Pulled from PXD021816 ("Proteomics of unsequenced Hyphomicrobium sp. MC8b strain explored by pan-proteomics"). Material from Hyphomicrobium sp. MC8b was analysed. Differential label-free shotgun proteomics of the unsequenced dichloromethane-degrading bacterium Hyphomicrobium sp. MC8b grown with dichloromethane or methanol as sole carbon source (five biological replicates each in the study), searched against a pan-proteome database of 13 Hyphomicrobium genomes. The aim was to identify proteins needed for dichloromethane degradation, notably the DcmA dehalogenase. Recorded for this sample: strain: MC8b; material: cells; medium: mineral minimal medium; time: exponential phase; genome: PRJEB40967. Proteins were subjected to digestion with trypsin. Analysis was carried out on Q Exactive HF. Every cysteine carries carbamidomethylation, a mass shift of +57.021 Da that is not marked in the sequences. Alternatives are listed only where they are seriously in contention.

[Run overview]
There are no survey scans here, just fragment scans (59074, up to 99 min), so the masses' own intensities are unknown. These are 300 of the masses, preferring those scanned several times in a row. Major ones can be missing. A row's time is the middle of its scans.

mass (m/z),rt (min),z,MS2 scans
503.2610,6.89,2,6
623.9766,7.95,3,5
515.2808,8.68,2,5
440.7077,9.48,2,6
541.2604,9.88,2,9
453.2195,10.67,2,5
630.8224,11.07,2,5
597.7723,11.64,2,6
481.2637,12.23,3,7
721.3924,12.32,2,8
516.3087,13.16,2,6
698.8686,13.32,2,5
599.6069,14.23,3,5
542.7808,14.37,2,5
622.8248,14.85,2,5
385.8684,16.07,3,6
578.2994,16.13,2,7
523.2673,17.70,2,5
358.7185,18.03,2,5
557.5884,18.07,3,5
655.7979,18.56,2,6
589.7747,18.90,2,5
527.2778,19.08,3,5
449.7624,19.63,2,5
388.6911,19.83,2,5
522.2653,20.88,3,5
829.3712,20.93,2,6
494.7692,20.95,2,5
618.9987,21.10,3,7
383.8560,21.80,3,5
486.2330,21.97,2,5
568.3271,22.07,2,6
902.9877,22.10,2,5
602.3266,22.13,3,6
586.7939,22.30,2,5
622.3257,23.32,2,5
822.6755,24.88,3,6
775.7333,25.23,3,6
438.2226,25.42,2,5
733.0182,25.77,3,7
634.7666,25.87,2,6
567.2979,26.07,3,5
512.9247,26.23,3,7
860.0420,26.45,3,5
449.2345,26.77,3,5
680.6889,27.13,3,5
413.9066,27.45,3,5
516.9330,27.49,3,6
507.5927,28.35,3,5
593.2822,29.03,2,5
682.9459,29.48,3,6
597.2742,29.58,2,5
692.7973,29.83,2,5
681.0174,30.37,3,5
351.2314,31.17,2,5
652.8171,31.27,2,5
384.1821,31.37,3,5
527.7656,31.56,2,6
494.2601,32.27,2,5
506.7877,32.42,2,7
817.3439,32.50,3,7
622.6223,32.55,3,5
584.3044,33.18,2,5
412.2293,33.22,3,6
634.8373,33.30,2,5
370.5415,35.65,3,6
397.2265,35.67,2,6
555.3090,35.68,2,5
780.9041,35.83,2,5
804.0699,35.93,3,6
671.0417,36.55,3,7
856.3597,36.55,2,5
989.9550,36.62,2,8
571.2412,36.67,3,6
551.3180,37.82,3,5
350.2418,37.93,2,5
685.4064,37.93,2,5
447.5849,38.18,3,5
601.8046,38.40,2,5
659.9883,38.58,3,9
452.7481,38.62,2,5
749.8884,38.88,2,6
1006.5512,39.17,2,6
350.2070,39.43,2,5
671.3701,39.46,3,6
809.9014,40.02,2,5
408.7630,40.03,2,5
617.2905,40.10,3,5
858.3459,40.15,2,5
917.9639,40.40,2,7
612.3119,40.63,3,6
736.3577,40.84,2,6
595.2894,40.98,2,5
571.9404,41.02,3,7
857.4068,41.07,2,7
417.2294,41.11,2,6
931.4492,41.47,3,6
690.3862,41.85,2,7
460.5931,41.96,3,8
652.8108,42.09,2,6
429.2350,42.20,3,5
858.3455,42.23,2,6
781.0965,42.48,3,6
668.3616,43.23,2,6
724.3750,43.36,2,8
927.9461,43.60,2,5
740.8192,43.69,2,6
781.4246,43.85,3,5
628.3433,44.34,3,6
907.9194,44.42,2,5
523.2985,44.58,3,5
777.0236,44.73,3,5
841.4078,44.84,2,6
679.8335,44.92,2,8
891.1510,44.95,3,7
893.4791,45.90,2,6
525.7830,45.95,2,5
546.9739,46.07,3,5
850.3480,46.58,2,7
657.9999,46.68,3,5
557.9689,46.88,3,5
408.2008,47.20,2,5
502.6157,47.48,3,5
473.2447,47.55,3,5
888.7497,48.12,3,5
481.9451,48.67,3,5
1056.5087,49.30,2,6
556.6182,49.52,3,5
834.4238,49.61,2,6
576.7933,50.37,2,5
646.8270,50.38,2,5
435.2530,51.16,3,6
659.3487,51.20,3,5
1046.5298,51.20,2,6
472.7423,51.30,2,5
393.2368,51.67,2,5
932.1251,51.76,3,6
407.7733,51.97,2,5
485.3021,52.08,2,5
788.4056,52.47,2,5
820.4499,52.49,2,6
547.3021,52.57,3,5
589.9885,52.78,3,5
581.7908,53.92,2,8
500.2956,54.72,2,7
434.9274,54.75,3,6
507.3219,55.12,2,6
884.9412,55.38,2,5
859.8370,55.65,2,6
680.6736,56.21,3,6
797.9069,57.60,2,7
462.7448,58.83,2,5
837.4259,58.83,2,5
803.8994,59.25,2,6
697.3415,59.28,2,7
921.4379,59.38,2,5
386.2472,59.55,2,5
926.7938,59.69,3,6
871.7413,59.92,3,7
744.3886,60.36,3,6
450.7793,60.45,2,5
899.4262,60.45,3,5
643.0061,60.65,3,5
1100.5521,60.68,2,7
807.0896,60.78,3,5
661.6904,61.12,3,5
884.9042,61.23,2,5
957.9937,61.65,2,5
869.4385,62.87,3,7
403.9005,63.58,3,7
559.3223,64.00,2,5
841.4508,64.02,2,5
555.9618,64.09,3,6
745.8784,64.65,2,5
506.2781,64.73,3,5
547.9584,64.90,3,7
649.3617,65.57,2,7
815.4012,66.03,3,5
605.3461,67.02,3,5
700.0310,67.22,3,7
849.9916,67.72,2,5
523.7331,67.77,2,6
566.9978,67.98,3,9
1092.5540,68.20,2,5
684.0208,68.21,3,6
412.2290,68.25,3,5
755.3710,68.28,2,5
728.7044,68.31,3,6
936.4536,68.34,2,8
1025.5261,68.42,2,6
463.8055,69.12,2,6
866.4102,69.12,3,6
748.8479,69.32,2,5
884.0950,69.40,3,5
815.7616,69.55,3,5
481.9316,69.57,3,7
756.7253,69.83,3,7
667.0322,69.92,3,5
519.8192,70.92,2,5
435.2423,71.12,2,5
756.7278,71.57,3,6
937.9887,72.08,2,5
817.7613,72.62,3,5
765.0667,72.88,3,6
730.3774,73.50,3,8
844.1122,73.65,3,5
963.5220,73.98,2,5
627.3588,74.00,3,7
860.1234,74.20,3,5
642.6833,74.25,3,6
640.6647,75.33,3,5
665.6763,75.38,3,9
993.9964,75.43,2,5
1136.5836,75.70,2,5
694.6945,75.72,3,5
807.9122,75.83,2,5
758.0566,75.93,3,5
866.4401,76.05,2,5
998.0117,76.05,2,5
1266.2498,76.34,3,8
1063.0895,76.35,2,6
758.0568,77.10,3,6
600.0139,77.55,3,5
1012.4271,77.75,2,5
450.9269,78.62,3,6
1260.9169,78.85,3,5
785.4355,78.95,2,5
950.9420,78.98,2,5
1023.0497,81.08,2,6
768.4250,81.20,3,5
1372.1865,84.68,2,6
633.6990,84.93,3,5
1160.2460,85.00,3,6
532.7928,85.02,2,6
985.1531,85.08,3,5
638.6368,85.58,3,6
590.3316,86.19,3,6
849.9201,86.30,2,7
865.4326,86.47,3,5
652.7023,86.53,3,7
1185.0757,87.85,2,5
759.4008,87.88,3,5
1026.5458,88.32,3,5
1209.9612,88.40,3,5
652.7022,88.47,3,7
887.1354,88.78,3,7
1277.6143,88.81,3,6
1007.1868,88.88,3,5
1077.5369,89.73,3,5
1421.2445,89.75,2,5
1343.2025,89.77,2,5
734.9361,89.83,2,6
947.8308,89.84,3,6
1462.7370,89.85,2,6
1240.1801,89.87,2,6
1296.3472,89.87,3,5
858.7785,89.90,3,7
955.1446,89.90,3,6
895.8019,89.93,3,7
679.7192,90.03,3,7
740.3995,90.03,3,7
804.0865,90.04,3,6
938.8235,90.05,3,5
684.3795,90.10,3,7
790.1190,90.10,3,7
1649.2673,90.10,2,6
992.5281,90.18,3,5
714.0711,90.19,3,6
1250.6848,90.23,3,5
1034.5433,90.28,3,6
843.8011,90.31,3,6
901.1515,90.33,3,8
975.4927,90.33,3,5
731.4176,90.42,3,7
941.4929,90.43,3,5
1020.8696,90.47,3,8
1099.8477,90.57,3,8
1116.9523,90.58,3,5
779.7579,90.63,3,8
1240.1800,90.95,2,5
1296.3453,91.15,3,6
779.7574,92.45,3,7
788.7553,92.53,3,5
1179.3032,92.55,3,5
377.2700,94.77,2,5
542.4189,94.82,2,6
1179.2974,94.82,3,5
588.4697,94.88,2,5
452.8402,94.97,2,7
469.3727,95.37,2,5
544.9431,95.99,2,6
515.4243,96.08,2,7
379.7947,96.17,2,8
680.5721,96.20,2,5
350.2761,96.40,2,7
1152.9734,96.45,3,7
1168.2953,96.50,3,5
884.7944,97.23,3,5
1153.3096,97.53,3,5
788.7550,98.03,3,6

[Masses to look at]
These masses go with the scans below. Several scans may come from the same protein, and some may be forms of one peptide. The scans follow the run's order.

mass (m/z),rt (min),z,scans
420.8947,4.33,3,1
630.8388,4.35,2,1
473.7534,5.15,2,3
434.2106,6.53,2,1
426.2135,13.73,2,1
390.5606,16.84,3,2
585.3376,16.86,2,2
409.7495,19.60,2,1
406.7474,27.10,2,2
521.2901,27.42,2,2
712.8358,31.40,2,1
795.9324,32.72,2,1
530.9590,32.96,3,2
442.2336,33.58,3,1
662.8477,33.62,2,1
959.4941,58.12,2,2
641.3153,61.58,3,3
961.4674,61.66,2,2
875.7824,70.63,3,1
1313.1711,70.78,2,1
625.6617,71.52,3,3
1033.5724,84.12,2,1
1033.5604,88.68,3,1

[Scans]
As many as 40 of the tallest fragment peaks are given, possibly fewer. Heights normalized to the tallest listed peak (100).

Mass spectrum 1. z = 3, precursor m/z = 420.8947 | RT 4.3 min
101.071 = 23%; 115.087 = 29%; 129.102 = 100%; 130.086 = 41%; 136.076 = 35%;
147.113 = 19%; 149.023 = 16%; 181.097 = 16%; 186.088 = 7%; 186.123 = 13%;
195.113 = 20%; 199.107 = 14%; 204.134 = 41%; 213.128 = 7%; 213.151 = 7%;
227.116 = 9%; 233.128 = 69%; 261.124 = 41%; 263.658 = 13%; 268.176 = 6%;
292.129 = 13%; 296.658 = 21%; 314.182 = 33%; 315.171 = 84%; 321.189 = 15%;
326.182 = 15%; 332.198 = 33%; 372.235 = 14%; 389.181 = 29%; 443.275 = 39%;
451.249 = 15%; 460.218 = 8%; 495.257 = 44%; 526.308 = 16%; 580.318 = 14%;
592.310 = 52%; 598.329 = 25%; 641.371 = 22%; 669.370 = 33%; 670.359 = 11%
Identified fragments: 147.11 y1 +K | 204.13 y2 +G | 332.20 y3 +Q | 495.26 y4 +Y | 592.31 y5 +P | 296.66 y5²⁺ | 443.28 b4 | 669.37 b6 +PE | 129.10 y1-H2O | 130.09 y1-NH3 | 186.12 y2-H2O | 314.18 y3-H2O | 315.17 y3-NH3 | 326.18 b6-H2O²⁺ | 641.37 a6 | 186.09 int(QG) | 233.13 int(PY-CO) | 261.12 int(PY) | 292.13 int(YQ) | 372.24 int(SRK) | 389.18 int(PYQ) | 101.07 imm Q | 136.08 imm Y
Sequence: ASRKPEPYQGK, probability 99%
Protein: Large ribosomal subunit protein uL6 (rplF, A0A1I7NCS5, Hyphomicrobium facile)

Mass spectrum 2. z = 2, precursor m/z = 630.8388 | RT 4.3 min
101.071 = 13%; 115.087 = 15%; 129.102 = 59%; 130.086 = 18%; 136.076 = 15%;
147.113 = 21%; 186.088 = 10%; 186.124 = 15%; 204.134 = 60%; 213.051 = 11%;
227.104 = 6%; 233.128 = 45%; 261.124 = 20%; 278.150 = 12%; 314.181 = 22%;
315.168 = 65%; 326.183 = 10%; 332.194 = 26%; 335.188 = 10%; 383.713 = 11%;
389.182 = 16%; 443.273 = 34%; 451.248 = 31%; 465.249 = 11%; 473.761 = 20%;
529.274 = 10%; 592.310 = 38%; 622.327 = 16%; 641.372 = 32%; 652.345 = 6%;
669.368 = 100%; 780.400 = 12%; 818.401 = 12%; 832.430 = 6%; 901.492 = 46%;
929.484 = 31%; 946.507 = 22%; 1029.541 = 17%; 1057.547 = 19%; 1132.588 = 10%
The same neutral mass as scan 1, in a different charge state and at about the same time. Recurring here: that scan's b4, b6, y1, y2, y3 and y5.
Identified fragments: 147.11 y1 +K | 204.13 y2 +G | 332.19 y3 +Q | 592.31 y5 +PY | 818.40 y7 +PE | 946.51 y8 +K | 473.76 y8²⁺ | 443.27 b4 | 669.37 b6 +PE | 335.19 b6²⁺ | 383.71 b7²⁺ +P | 929.48 b8 +Y | 465.25 b8²⁺ | 1057.55 b9 +Q | 529.27 b9²⁺ | 129.10 y1-H2O | 130.09 y1-NH3 | 186.12 y2-H2O | 314.18 y3-H2O | 315.17 y3-NH3 | 652.35 b6-NH3 | 326.18 b6-H2O²⁺ | 641.37 a6 | 901.49 a8 | 622.33 p-NH3²⁺ | 186.09 int(QG) | 227.10 int(PE) | 233.13 int(PY-CO) | 261.12 int(PY) | 389.18 int(PYQ) | 101.07 imm Q | 136.08 imm Y
Sequence: ASRKPEPYQGK, probability 99%
Protein: Large ribosomal subunit protein uL6 (rplF, A0A1I7NCS5, Hyphomicrobium facile)

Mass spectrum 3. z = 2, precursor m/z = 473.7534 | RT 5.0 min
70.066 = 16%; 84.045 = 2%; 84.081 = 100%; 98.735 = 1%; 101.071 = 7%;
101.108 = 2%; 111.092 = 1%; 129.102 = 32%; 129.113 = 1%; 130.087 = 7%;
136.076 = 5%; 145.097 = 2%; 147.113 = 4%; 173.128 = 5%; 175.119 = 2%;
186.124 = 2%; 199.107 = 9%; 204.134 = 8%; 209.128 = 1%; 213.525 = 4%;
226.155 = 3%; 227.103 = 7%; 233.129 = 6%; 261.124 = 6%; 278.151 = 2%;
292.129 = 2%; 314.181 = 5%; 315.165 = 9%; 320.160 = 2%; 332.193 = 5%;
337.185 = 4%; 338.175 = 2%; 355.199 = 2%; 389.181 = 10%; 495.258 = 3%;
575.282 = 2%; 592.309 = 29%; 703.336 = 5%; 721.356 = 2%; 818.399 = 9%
Against scan 1, the neutral mass is about 314.17 Da lighter. The peaks in common include that scan's y1, y2, y3, y4 and y5. Shifted by that mass: that scan's b6 to 355.20 (b3 here).
Identified fragments: 147.11 y1 +K | 204.13 y2 +G | 332.19 y3 +Q | 495.26 y4 +Y | 592.31 y5 +P | 721.36 y6 +E | 818.40 y7 +P | 226.16 b2 +KP | 355.20 b3 +E | 129.10 y1-H2O | 130.09 y1-NH3 | 186.12 y2-H2O | 314.18 y3-H2O | 315.17 y3-NH3 | 575.28 y5-NH3 | 703.34 y6-H2O | 209.13 b2-NH3 | 337.19 b3-H2O | 338.18 b3-NH3 | 101.11 a1 | 389.18 int(PYQ) | 70.07 imm P | 84.05 imm E-H2O | 84.08 imm K-NH3 | 101.07 imm Q | 136.08 imm Y
Sequence: KPEPYQGK, probability 99%
Protein: Large ribosomal subunit protein uL6 (rplF, A0A1I7NCS5, Hyphomicrobium facile)

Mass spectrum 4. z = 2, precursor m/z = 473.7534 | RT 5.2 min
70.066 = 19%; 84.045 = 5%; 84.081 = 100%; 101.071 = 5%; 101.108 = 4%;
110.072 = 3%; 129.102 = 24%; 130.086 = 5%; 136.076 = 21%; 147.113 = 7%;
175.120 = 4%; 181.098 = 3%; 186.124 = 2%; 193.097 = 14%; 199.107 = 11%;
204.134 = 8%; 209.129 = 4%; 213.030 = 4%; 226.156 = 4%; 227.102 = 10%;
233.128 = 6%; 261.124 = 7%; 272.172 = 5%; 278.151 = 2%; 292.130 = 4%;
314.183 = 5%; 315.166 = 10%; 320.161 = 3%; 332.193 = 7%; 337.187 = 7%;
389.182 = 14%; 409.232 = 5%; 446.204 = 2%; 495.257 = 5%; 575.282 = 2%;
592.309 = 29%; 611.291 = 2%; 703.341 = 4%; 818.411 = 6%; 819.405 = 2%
Same precursor as scan 3 and at about the same time. The peaks in common include that scan's b2, y1, y2, y3, y4, y5 and y7.
Identified fragments: 147.11 y1 +K | 204.13 y2 +G | 332.19 y3 +Q | 495.26 y4 +Y | 592.31 y5 +P | 818.41 y7 +PE | 226.16 b2 +KP | 129.10 y1-H2O | 130.09 y1-NH3 | 186.12 y2-H2O | 314.18 y3-H2O | 315.17 y3-NH3 | 575.28 y5-NH3 | 703.34 y6-H2O | 209.13 b2-NH3 | 337.19 b3-H2O | 101.11 a1 | 389.18 int(PYQ) | 446.20 int(PYQG) | 70.07 imm P | 84.05 imm E-H2O | 84.08 imm K-NH3 | 101.07 imm Q | 136.08 imm Y
Sequence: KPEPYQGK, probability 99%
Protein: Large ribosomal subunit protein uL6 (rplF, A0A1I7NCS5, Hyphomicrobium facile)

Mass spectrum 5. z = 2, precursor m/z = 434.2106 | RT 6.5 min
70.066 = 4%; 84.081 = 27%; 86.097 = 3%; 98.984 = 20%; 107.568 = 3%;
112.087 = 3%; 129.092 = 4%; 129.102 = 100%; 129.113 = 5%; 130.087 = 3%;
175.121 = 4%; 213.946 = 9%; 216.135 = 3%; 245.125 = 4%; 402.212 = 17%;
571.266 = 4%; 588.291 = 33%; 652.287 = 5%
Identified fragments: 175.12 y1 +R | 652.29 y5 | 216.14 b2 +SK | 402.21 b3 +W | 245.13 y2-NH3 | 588.29 y5-CH4SO | 84.08 imm K-NH3 | 112.09 imm R-NH3 | 129.11 imm R
Sequence: SKWGM(ox)SR, probability 90%
Protein: a variant or close relative of Large ribosomal subunit protein uL6 (rplF, A0A1I7NCS5, Hyphomicrobium facile)

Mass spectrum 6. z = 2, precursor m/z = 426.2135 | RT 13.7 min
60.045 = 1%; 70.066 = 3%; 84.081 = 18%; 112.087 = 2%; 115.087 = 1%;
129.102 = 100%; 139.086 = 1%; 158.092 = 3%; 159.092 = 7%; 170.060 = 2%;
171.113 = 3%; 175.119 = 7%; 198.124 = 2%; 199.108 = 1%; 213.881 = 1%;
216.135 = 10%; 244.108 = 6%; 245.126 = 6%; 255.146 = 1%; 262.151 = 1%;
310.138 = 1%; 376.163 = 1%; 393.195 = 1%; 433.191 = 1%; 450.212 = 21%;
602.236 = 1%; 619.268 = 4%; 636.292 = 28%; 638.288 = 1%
Compared with scan 5, the neutral mass is about 15.99 Da lighter. The peaks in common include that scan's b2 and y1. Moved by the same mass: that scan's y5 to 636.29.
Identified fragments: 175.12 y1 +R | 262.15 y2 +S | 393.20 y3 +M | 450.21 y4 +G | 636.29 y5 +W | 216.14 b2 +SK | 158.09 y1-NH3 | 245.13 y2-NH3 | 376.16 y3-NH3 | 433.19 y4-NH3 | 619.27 y5-NH3 | 310.14 y5-NH3²⁺ | 198.12 b2-H2O | 199.11 b2-NH3 | 60.05 a1 | 244.11 int(WG) | 84.08 imm K-NH3 | 112.09 imm R-NH3 | 159.09 imm W
Sequence: SKWGMSR, probability 99%
Protein: a variant or close relative of Large ribosomal subunit protein uL6 (rplF, A0A1I7NCS5, Hyphomicrobium facile)

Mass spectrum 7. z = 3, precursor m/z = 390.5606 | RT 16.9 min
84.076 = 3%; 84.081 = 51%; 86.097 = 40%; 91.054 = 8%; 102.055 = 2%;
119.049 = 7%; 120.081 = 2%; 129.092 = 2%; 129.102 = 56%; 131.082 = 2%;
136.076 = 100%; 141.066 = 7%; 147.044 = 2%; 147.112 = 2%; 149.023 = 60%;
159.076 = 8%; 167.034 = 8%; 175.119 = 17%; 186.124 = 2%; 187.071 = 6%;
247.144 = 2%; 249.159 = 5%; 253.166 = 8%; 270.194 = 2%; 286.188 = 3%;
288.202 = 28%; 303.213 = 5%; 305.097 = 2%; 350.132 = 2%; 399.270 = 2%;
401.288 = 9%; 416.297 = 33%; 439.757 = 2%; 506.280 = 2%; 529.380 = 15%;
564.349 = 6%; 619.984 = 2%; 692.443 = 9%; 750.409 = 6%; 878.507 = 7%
Identified fragments: 147.11 y1 +K | 303.21 y2 +R | 416.30 y3 +L | 529.38 y4 +I | 692.44 y5 +Y | 878.51 y7 +GE | 439.76 y7²⁺ | 129.10 y1-H2O | 286.19 y2-NH3 | 399.27 y3-NH3 | 159.08 int(GE-CO) | 186.12 int(KG) | 187.07 int(GE) | 350.13 int(GEY) | 84.08 imm K-NH3 | 86.10 imm L/I | 102.06 imm E | 136.08 imm Y
Sequence: YKGEYILRK, probability 99%
Protein: Large ribosomal subunit protein uL6 (rplF, A0A1I7NCS5, Hyphomicrobium facile)

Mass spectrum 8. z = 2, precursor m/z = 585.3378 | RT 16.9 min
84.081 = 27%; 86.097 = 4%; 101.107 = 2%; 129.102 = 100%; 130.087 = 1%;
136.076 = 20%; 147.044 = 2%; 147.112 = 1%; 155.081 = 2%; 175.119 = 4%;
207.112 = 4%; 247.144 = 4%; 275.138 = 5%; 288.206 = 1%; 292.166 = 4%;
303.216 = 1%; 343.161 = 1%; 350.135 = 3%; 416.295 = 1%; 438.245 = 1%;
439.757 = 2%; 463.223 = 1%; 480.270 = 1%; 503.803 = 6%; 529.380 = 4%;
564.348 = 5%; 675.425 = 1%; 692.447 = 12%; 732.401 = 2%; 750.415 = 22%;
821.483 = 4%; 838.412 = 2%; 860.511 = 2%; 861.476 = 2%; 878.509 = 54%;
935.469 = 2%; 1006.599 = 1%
Same neutral mass as scan 7, at another charge and at about the same time. Recurring here: that scan's y1, y2, y3, y4, y5, y7 and y7²⁺.
Identified fragments: 147.11 y1 +K | 303.22 y2 +R | 416.30 y3 +L | 529.38 y4 +I | 692.45 y5 +Y | 821.48 y6 +E | 878.51 y7 +G | 439.76 y7²⁺ | 1006.60 y8 +K | 503.80 y8²⁺ | 292.17 b2 +YK | 129.10 y1-H2O | 130.09 y1-NH3 | 675.43 y5-NH3 | 860.51 y7-H2O | 861.48 y7-NH3 | 275.14 b2-NH3 | 350.14 int(GEY) | 84.08 imm K-NH3 | 86.10 imm L/I | 101.11 imm K | 136.08 imm Y
Sequence: YKGEYILRK, probability 99%
Protein: Large ribosomal subunit protein uL6 (rplF, A0A1I7NCS5, Hyphomicrobium facile)

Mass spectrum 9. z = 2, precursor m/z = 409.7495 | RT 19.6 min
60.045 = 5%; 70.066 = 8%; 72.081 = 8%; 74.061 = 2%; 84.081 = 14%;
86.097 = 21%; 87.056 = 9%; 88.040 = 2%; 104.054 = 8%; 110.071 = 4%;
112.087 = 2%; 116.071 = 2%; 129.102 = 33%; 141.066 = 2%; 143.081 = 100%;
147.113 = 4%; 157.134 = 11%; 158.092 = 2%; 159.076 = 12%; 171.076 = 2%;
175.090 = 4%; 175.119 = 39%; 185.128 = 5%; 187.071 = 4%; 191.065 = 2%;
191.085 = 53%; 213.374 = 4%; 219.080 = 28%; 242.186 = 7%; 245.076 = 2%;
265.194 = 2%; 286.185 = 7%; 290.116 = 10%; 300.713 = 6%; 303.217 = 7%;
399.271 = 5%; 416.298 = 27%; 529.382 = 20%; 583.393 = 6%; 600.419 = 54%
Identified fragments: 175.12 y1 +R | 303.22 y2 +K | 416.30 y3 +L | 529.38 y4 +L | 265.19 y4²⁺ | 600.42 y5 +A | 300.71 y5²⁺ | 219.08 b2 +MS | 290.12 b3 +A | 158.09 y1-NH3 | 286.19 y2-NH3 | 399.27 y3-NH3 | 583.39 y5-NH3 | 191.09 a2 | 141.07 int(SA-H2O) | 157.13 int(AL-CO) | 159.08 int(SA) | 185.13 int(AL) | 242.19 int(LK) | 60.05 imm S | 84.08 imm K-NH3 | 86.10 imm L/I | 104.05 imm M | 112.09 imm R-NH3
Sequence: MSALLKR, probability 60%

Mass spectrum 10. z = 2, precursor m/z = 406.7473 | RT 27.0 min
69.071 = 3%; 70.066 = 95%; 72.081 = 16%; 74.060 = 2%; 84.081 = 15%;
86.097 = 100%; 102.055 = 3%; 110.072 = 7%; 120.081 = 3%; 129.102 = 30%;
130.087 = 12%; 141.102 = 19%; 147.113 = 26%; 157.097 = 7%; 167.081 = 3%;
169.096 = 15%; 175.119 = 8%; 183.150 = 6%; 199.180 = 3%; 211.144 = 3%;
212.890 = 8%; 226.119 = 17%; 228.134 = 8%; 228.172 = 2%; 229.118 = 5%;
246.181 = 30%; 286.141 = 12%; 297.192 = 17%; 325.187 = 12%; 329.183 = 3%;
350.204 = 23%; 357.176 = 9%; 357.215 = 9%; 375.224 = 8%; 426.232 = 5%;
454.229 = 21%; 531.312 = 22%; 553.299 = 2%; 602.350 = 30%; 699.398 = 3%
Identified fragments: 147.11 y1 +K | 246.18 y2 +V | 375.22 y3 +E | 531.31 y5 +GV | 602.35 y6 +A | 699.40 y7 +P | 350.20 y7²⁺ | 211.14 b2 +IP | 129.10 y1-H2O | 130.09 y1-NH3 | 228.17 y2-H2O | 357.22 y3-H2O | 183.15 a2 | 141.10 int(PA-CO) | 157.10 int(GV) | 169.10 int(PA) | 226.12 int(PAG) | 228.13 int(AGV) | 229.12 int(VE) | 286.14 int(GVE) | 325.19 int(PAGV) | 357.18 int(AGVE) | 454.23 int(PAGVE) | 553.30 int(PAGVEV) | 70.07 imm P | 72.08 imm V | 84.08 imm K-NH3 | 86.10 imm L/I | 102.06 imm E
Sequence: IPAGVEVK, probability 99%
Protein: a variant or close relative of Large ribosomal subunit protein uL6 (rplF, A0A1I7NCS5, Hyphomicrobium facile)

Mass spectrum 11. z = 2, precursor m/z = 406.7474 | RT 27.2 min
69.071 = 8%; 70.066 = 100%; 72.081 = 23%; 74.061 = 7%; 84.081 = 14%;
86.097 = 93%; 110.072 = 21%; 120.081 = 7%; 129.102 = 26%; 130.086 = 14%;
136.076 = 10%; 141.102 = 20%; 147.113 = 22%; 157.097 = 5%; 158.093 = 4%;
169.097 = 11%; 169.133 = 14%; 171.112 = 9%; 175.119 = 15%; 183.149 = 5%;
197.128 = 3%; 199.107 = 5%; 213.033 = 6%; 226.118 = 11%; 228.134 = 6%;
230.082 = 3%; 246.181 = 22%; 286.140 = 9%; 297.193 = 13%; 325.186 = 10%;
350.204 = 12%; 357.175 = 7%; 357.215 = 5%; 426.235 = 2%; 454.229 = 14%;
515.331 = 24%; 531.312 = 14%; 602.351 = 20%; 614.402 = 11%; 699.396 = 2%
The same precursor as scan 10 and at about the same time. The peaks in common include that scan's y1, y2, y5, y6, y7 and y7²⁺.
Identified fragments: 147.11 y1 +K | 246.18 y2 +V | 531.31 y5 +GVE | 602.35 y6 +A | 699.40 y7 +P | 350.20 y7²⁺ | 129.10 y1-H2O | 130.09 y1-NH3 | 357.22 y3-H2O | 183.15 a2 | 141.10 int(PA-CO) | 157.10 int(GV) | 169.10 int(PA) | 226.12 int(PAG) | 228.13 int(AGV) | 286.14 int(GVE) | 325.19 int(PAGV) | 357.18 int(AGVE) | 454.23 int(PAGVE) | 70.07 imm P | 72.08 imm V | 84.08 imm K-NH3 | 86.10 imm L/I
Sequence: IPAGVEVK, probability 98%
Protein: a variant or close relative of Large ribosomal subunit protein uL6 (rplF, A0A1I7NCS5, Hyphomicrobium facile)

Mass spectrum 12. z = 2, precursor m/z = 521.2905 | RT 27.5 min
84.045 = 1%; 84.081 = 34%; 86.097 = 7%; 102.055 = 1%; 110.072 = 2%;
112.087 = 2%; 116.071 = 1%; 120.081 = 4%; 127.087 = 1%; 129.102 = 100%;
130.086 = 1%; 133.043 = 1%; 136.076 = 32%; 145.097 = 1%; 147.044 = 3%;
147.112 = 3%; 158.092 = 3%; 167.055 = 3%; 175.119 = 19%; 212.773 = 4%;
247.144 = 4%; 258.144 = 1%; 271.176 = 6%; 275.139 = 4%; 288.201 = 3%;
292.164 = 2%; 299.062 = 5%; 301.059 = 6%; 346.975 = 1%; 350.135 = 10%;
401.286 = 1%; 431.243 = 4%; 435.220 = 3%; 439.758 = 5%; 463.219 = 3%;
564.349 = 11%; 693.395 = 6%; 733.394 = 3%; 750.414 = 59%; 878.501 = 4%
Compared with scan 7, this peptide measures about 128.09 Da lighter. Shifted by that mass: scan 7's y2 to 175.12 (y1 here), y3 to 288.20 (y2 here), y4 to 401.29 (y3 here), y5 to 564.35 (y4 here), y7 to 750.41 (y6 here).
Identified fragments: 175.12 y1 +R | 288.20 y2 +L | 401.29 y3 +I | 564.35 y4 +Y | 693.40 y5 +E | 750.41 y6 +G | 878.50 y7 +K | 439.76 y7²⁺ | 292.16 b2 +YK | 158.09 y1-NH3 | 271.18 y2-NH3 | 733.39 y6-NH3 | 431.24 y7-NH3²⁺ | 275.14 b2-NH3 | 350.14 int(GEY) | 463.22 int(GEYI) | 84.05 imm E-H2O | 84.08 imm K-NH3 | 86.10 imm L/I | 102.06 imm E | 112.09 imm R-NH3 | 136.08 imm Y
Sequence: YKGEYILR, probability 99%
Protein: Large ribosomal subunit protein uL6 (rplF, A0A1I7NCS5, Hyphomicrobium facile)

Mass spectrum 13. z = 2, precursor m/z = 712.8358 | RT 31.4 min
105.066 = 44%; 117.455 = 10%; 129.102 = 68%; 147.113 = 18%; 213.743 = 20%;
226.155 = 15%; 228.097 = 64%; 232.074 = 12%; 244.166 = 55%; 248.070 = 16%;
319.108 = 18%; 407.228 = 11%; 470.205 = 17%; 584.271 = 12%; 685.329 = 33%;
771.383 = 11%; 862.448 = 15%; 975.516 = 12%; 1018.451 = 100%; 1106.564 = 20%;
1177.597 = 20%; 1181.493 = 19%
Identified fragments: 147.11 y1 +K | 244.17 y2 +P | 407.23 y3 +Y | 862.45 y7 | 975.52 y8 +L | 1106.56 y9 +M | 1177.60 y10 +A | 248.07 b2 +SC | 319.11 b3 +A | 1018.45 b9 | 1181.49 b10 +Y | 129.10 y1-H2O | 226.16 y2-H2O | 232.07 int(CA)
Sequence: SCAMLSRPDYPK, probability 99%
Protein: Lysophospholipase (SAMN04488557_0571, A0A1I7MWI5, Hyphomicrobium facile)

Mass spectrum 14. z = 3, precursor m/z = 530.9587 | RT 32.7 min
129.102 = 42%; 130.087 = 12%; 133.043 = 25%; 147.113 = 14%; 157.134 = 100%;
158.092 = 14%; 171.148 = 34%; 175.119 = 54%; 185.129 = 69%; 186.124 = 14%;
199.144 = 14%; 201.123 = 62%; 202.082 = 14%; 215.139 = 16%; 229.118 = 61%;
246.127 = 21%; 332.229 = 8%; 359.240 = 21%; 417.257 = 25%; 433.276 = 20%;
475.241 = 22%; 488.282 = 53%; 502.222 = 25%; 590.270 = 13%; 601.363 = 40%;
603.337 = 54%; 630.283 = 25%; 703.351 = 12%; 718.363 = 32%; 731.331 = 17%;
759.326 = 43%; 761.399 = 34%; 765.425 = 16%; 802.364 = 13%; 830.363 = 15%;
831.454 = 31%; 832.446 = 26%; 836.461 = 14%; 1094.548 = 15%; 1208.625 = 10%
Identified fragments: 147.11 y1 +K | 332.23 y3 +GK | 433.28 y4 +T | 765.43 y7 +NAF | 836.46 y8 +A | 1094.55 y11 +SGN | 185.13 b2 +AL | 129.10 y1-H2O | 130.09 y1-NH3 | 157.13 a2
Sequence: ALVVNSGNANAFTGKK, probability 99%

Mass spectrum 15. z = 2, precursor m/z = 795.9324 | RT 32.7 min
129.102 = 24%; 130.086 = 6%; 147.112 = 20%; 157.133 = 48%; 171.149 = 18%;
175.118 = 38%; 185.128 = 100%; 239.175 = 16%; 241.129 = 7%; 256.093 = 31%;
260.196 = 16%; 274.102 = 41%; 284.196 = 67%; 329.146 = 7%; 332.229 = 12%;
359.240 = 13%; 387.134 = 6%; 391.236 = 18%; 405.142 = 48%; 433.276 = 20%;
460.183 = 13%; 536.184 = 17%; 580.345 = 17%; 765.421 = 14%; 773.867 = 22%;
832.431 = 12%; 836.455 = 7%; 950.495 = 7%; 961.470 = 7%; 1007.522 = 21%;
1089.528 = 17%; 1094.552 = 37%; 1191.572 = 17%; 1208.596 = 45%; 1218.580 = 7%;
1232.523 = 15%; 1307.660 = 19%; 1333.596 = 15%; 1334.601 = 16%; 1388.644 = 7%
The same neutral mass as scan 14, at another charge and at about the same time. The peaks in common include that scan's b2, y1, y3, y4, y7, y8 and y11.
Identified fragments: 147.11 y1 +K | 332.23 y3 +GK | 433.28 y4 +T | 580.35 y5 +F | 765.42 y7 +NA | 836.46 y8 +A | 950.50 y9 +N | 1007.52 y10 +G | 1094.55 y11 +S | 1208.60 y12 +N | 1307.66 y13 +V | 185.13 b2 +AL | 284.20 b3 +V | 129.10 y1-H2O | 130.09 y1-NH3 | 1191.57 y12-NH3 | 157.13 a2
Sequence: ALVVNSGNANAFTGKK, probability 99%

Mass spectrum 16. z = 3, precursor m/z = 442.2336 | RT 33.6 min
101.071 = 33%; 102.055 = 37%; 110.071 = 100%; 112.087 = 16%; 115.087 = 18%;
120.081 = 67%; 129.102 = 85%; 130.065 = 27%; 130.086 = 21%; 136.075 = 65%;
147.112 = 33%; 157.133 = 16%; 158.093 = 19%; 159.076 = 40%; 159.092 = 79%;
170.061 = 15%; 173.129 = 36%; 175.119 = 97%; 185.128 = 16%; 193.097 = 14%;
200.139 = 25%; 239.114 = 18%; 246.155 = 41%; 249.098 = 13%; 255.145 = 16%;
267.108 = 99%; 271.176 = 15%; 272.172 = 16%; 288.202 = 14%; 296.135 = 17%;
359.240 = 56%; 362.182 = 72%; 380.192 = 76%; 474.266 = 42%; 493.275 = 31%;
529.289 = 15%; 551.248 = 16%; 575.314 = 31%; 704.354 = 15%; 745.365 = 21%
Identified fragments: 175.12 y1 +R | 288.20 y2 +I | 359.24 y3 +A | 474.27 y4 +D | 575.31 y5 +T | 704.35 y6 +E | 267.11 b2 +HE | 380.19 b3 +I | 493.28 b4 +L | 158.09 y1-NH3 | 271.18 y2-NH3 | 249.10 b2-H2O | 362.18 b3-H2O | 239.11 a2 | 157.13 int(AI-CO) | 185.13 int(AI) | 101.07 imm Q | 102.06 imm E | 110.07 imm H | 112.09 imm R-NH3
Sequence: HEILQETDAIR, probability 99%
Protein: Lysophospholipase (SAMN04488557_0571, A0A1I7MWI5, Hyphomicrobium facile)

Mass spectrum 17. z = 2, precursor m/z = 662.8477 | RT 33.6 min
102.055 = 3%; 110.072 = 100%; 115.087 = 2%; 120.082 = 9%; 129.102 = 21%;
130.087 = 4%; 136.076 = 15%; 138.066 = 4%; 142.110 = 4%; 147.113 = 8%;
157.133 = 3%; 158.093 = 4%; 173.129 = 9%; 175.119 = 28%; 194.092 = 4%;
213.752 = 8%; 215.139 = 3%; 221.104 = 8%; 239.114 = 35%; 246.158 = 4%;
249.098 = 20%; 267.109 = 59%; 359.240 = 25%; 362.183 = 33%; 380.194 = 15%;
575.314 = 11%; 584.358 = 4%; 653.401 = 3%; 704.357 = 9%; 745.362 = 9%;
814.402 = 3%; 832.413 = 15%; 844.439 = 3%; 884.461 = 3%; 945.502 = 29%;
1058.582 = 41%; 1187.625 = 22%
Same neutral mass as scan 16, at another charge and at about the same time. Recurring here: that scan's b2, b3, y1, y3, y5 and y6.
Identified fragments: 175.12 y1 +R | 359.24 y3 +AI | 575.31 y5 +TD | 704.36 y6 +E | 832.41 y7 +Q | 945.50 y8 +L | 1058.58 y9 +I | 1187.63 y10 +E | 267.11 b2 +HE | 380.19 b3 +I | 158.09 y1-NH3 | 814.40 y7-H2O | 249.10 b2-H2O | 362.18 b3-H2O | 239.11 a2 | 102.06 imm E | 110.07 imm H
Sequence: HEILQETDAIR, probability 99%
Protein: Lysophospholipase (SAMN04488557_0571, A0A1I7MWI5, Hyphomicrobium facile)

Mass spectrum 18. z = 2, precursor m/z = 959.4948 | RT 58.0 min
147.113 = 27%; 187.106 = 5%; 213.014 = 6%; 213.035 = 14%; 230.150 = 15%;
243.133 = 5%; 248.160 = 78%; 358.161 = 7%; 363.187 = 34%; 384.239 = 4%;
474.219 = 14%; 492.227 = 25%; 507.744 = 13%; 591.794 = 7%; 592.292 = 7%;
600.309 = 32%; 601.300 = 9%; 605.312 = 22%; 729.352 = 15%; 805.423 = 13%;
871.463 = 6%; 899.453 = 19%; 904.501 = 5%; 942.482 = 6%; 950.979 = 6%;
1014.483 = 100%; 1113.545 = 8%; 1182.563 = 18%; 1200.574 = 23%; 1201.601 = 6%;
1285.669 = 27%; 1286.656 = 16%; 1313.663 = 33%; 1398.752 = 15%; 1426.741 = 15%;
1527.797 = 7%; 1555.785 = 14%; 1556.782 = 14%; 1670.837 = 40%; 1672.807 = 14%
Identified fragments: -
Sequence: no confident match

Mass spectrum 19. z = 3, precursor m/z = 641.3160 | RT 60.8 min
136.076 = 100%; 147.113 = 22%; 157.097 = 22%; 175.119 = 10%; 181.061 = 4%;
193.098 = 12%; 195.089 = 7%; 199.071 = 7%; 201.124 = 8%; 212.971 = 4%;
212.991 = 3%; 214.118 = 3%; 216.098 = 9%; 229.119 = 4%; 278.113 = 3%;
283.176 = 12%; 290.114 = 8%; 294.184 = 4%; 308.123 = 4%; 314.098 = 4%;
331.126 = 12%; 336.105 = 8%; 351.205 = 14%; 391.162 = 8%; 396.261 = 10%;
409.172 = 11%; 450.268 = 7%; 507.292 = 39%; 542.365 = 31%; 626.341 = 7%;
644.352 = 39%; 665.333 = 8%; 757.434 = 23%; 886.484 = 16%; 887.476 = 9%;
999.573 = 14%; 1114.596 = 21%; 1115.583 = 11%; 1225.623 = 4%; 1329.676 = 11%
Identified fragments: 147.11 y1 +K | 294.18 y2 +F | 351.21 y3 +G | 450.27 y4 +V | 507.29 y5 +G | 644.35 y6 +H | 757.43 y7 +I | 886.48 y8 +E | 999.57 y9 +L | 1114.60 y10 +D | 1329.68 y12 +SQ | 665.33 y12²⁺ | 157.10 b2 +GV | 1225.62 y11-NH3 | 195.09 int(HG) | 201.12 int(VT) | 214.12 int(GVG) | 216.10 int(SQ) | 229.12 int(DL) | 290.11 int(GYS-H2O) | 308.12 int(GYS) | 331.13 int(SQD) | 136.08 imm Y
Sequence: GVTDGYSQDLEIHGVGFK, probability 99%
Protein: Large ribosomal subunit protein uL6 (rplF, A0A1I7NCS5, Hyphomicrobium facile)

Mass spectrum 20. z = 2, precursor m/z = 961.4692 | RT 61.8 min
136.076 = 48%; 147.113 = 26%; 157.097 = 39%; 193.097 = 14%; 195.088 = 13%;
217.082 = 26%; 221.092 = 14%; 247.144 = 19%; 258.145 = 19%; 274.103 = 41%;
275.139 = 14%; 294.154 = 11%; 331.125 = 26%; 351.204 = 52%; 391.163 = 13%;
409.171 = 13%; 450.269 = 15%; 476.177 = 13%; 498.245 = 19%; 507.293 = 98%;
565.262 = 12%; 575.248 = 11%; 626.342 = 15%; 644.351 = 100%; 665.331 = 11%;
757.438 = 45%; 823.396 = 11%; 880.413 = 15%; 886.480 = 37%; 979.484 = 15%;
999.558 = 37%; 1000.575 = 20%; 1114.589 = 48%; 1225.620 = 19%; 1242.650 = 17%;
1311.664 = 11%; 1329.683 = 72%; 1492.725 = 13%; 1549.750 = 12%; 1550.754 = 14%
The same neutral mass as scan 19, at another charge. Recurring here: scan 19's y5, y6, y7, y8, y9, y10, y12 and y12²⁺.
Identified fragments: 147.11 y1 +K | 351.20 y3 +GF | 450.27 y4 +V | 507.29 y5 +G | 644.35 y6 +H | 757.44 y7 +I | 886.48 y8 +E | 999.56 y9 +L | 1114.59 y10 +D | 1242.65 y11 +Q | 1329.68 y12 +S | 665.33 y12²⁺ | 1492.73 y13 +Y | 1549.75 y14 +G | 157.10 b2 +GV | 258.15 b3 +T | 1225.62 y11-NH3 | 1311.66 y12-H2O | 575.25 b6-H2O | 193.10 int(GY-CO) | 195.09 int(HG) | 217.08 int(TD) | 221.09 int(GY) | 274.10 int(TDG) | 294.15 int(HGV) | 331.13 int(SQD) | 136.08 imm Y | 1550.75 y14+i
Sequence: GVTDGYSQDLEIHGVGFK, probability 99%
Protein: Large ribosomal subunit protein uL6 (rplF, A0A1I7NCS5, Hyphomicrobium facile)

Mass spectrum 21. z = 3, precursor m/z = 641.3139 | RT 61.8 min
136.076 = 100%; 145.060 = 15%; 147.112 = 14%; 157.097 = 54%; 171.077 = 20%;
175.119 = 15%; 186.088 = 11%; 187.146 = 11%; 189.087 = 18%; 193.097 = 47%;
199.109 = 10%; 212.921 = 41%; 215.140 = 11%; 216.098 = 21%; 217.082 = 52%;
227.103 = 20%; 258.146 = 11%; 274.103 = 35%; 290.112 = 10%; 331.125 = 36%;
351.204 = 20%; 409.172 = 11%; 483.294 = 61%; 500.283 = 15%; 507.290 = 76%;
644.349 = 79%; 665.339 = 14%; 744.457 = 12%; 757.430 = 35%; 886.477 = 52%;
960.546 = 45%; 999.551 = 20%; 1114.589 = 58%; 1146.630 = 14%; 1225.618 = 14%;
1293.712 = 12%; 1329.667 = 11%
The same neutral mass as scan 20, in a different charge state and at about the same time. Recurring here: scan 20's y5, y6, y7, y8, y9, y10, y12 and y12²⁺.
Identified fragments: 147.11 y1 +K | 351.20 y3 +GF | 507.29 y5 +GV | 644.35 y6 +H | 757.43 y7 +I | 886.48 y8 +E | 999.55 y9 +L | 500.28 y9²⁺ | 1114.59 y10 +D | 1329.67 y12 +SQ | 665.34 y12²⁺ | 157.10 b2 +GV | 258.15 b3 +T | 1225.62 y11-NH3 | 189.09 int(TD-CO) | 216.10 int(SQ) | 217.08 int(TD) | 274.10 int(TDG) | 331.13 int(SQD) | 136.08 imm Y
Sequence: GVTDGYSQDLEIHGVGFK, probability 99%
Protein: Large ribosomal subunit protein uL6 (rplF, A0A1I7NCS5, Hyphomicrobium facile)

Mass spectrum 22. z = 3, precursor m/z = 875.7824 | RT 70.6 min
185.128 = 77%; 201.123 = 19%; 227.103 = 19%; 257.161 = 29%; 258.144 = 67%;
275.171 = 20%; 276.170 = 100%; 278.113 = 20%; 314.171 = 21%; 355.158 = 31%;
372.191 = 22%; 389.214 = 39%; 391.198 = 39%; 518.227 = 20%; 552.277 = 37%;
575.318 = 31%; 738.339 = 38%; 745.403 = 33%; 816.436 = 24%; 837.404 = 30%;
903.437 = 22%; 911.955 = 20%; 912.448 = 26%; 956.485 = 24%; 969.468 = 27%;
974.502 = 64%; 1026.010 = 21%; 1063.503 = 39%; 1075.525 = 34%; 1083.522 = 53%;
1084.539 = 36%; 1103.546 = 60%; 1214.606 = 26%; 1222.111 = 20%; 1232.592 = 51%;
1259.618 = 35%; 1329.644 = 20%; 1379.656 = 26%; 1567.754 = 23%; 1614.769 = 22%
Identified fragments: 275.17 y2 +QK | 389.21 y3 +N | 552.28 y4 +Y | 738.34 y6 +GE | 837.40 y7 +V | 1063.50 y9 +PE | 911.96 y15²⁺ | 969.47 y16²⁺ +D | 1026.01 y17²⁺ +I | 1083.52 y18²⁺ +D | 185.13 b2 +AI | 575.32 b5 +FKD | 257.16 y2-H2O | 258.14 y2-NH3 | 372.19 y3-NH3 | 903.44 y15-NH3²⁺ | 391.20 int(FKD)
Sequence: AIFKDIDQQLSRFPEVGEYNQK, probability 99%

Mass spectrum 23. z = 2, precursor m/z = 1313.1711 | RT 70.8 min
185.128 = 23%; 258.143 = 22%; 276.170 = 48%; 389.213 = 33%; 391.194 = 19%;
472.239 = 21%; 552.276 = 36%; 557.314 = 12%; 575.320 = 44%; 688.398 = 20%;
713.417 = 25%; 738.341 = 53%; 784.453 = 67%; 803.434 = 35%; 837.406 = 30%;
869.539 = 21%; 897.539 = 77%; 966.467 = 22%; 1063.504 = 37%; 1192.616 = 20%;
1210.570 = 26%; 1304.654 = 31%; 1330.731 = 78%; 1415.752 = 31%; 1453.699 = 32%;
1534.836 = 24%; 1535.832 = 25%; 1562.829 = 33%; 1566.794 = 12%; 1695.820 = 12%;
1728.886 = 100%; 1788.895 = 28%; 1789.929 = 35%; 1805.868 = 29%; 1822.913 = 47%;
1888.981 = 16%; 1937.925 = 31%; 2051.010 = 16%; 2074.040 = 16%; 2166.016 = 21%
Same neutral mass as scan 22, in a different charge state and at about the same time. Recurring here: that scan's b2, b5, y3, y4, y6, y7 and y9.
Identified fragments: 389.21 y3 +NQK | 552.28 y4 +Y | 738.34 y6 +GE | 837.41 y7 +V | 1063.50 y9 +PE | 1210.57 y10 +F | 1453.70 y12 +SR | 1566.79 y13 +L | 1822.91 y15 +QQ | 1937.93 y16 +D | 2051.01 y17 +I | 2166.02 y18 +D | 185.13 b2 +AI | 575.32 b5 +FKD | 688.40 b6 +I | 803.43 b7 +D | 1415.75 b12 | 1562.83 b13 +F | 2074.04 b18 | 258.14 y2-NH3 | 1805.87 y15-NH3 | 557.31 b5-H2O | 1534.84 a13 | 1304.65 p-NH3²⁺ | 276.17 int(FK) | 391.19 int(FKD) | 472.24 int(KDID) | 1535.83 a13+i
Sequence: AIFKDIDQQLSRFPEVGEYNQK, probability 99%

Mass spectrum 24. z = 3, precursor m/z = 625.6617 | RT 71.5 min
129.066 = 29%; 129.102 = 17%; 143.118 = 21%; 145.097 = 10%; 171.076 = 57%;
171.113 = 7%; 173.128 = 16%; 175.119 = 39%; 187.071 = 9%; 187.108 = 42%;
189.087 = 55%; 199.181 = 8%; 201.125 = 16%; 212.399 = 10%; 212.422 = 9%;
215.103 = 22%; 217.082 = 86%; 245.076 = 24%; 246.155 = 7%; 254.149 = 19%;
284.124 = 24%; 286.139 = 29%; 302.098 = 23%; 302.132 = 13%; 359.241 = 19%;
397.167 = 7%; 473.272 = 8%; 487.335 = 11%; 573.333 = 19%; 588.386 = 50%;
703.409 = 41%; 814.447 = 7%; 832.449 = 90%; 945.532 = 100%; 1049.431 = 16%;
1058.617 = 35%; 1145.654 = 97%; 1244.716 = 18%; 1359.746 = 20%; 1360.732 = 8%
Identified fragments: -
Sequence: no peptide assigned

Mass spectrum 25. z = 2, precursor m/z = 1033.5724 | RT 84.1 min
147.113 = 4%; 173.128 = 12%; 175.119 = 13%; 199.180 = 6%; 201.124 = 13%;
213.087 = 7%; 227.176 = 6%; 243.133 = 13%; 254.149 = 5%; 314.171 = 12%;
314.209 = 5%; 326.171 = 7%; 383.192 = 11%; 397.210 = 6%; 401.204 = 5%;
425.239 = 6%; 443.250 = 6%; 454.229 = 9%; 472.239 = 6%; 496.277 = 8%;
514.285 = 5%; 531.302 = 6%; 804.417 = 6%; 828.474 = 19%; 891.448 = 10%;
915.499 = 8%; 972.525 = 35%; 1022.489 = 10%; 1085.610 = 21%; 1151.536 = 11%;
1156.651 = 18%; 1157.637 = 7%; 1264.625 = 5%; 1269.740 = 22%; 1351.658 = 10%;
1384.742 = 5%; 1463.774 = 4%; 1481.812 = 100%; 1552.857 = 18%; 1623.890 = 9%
Identified fragments: -
Sequence: none found

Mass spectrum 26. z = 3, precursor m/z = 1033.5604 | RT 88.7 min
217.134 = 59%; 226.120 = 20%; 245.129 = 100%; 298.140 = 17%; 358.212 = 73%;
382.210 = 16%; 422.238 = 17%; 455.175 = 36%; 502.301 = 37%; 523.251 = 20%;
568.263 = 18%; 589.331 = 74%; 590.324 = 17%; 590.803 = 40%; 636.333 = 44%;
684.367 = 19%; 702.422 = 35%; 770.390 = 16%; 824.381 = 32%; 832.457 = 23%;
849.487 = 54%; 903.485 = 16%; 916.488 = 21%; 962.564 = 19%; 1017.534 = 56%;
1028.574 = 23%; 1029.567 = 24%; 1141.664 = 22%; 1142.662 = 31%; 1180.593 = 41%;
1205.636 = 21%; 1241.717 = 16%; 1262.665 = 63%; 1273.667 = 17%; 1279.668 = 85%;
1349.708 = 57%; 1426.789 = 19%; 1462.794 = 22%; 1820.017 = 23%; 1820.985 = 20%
Identified fragments: 502.30 y5 | 589.33 y6 +S | 702.42 y7 +I | 849.49 y8 +F | 962.56 y9 +L | 1205.64 y11 +DQ | 1262.67 y12 +G | 1349.71 y13 +S | 1462.79 y14 +I | 1820.02 y17 +PFL | 636.33 b6 | 832.46 b8 +PV | 903.49 b9 +A | 1017.53 b10 +N | 1180.59 b11 +Y | 1279.67 b12 +V | 217.13 int(PF-CO) | 226.12 int(PQ) | 245.13 int(PF) | 298.14 int(PEA) | 358.21 int(PFL) | 382.21 int(PVAN) | 422.24 int(PQPV) | 523.25 int(PEAPQ)
Sequence: LPEAPQPVANYVPFLISGDQLFISGQVAK, probability 99%
Protein: Enamine deaminase RidA, house cleaning of reactive enamine intermediates, YjgF/YER057c/UK114 family (SAMN04488557_0965, A0A1I7N0T4, Hyphomicrobium facile)

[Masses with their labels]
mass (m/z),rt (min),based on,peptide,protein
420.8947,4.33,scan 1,ASRKPEPYQGK,rplF
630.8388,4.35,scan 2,ASRKPEPYQGK,rplF
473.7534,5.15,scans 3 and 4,KPEPYQGK,rplF
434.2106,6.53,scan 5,SKWGM(ox)SR,a variant or close relative of rplF
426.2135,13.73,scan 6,SKWGMSR,a variant or close relative of rplF
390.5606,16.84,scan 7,YKGEYILRK,rplF
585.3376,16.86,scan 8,YKGEYILRK,rplF
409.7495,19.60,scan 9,MSALLKR (uncertain),-
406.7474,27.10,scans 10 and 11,IPAGVEVK,a variant or close relative of rplF
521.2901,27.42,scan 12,YKGEYILR,rplF
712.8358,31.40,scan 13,SCAMLSRPDYPK,Lysophospholipase (A0A1I7MWI5)
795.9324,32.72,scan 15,ALVVNSGNANAFTGKK,-
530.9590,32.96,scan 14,ALVVNSGNANAFTGKK,-
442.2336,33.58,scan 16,HEILQETDAIR,Lysophospholipase (A0A1I7MWI5)
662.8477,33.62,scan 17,HEILQETDAIR,Lysophospholipase (A0A1I7MWI5)
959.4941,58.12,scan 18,no label,-
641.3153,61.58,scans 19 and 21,GVTDGYSQDLEIHGVGFK,rplF
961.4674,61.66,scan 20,GVTDGYSQDLEIHGVGFK,rplF
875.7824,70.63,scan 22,AIFKDIDQQLSRFPEVGEYNQK,-
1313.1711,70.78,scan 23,AIFKDIDQQLSRFPEVGEYNQK,-
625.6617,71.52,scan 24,no label,-
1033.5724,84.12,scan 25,no label,-
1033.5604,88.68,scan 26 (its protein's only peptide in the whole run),LPEAPQPVANYVPFLISGDQLFISGQVAK,"Enamine deaminase RidA, house cleaning of reactive enamine intermediates, YjgF/YER057c/UK114 family (A0A1I7N0T4) (rests on one peptide)"

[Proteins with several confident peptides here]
- Scans 1, 2, 3, 4, 5, 6, 7, 8, 10, 11, 12, 19, 20 and 21: 7 peptides of Large ribosomal subunit protein uL6 (rplF, A0A1I7NCS5, Hyphomicrobium facile) or of its close relatives.
- Scans 13, 16 and 17: 2 peptides of Lysophospholipase (SAMN04488557_0571, A0A1I7MWI5, Hyphomicrobium facile). These scans cover residues 238-249 and 291-301 of its 322 residues.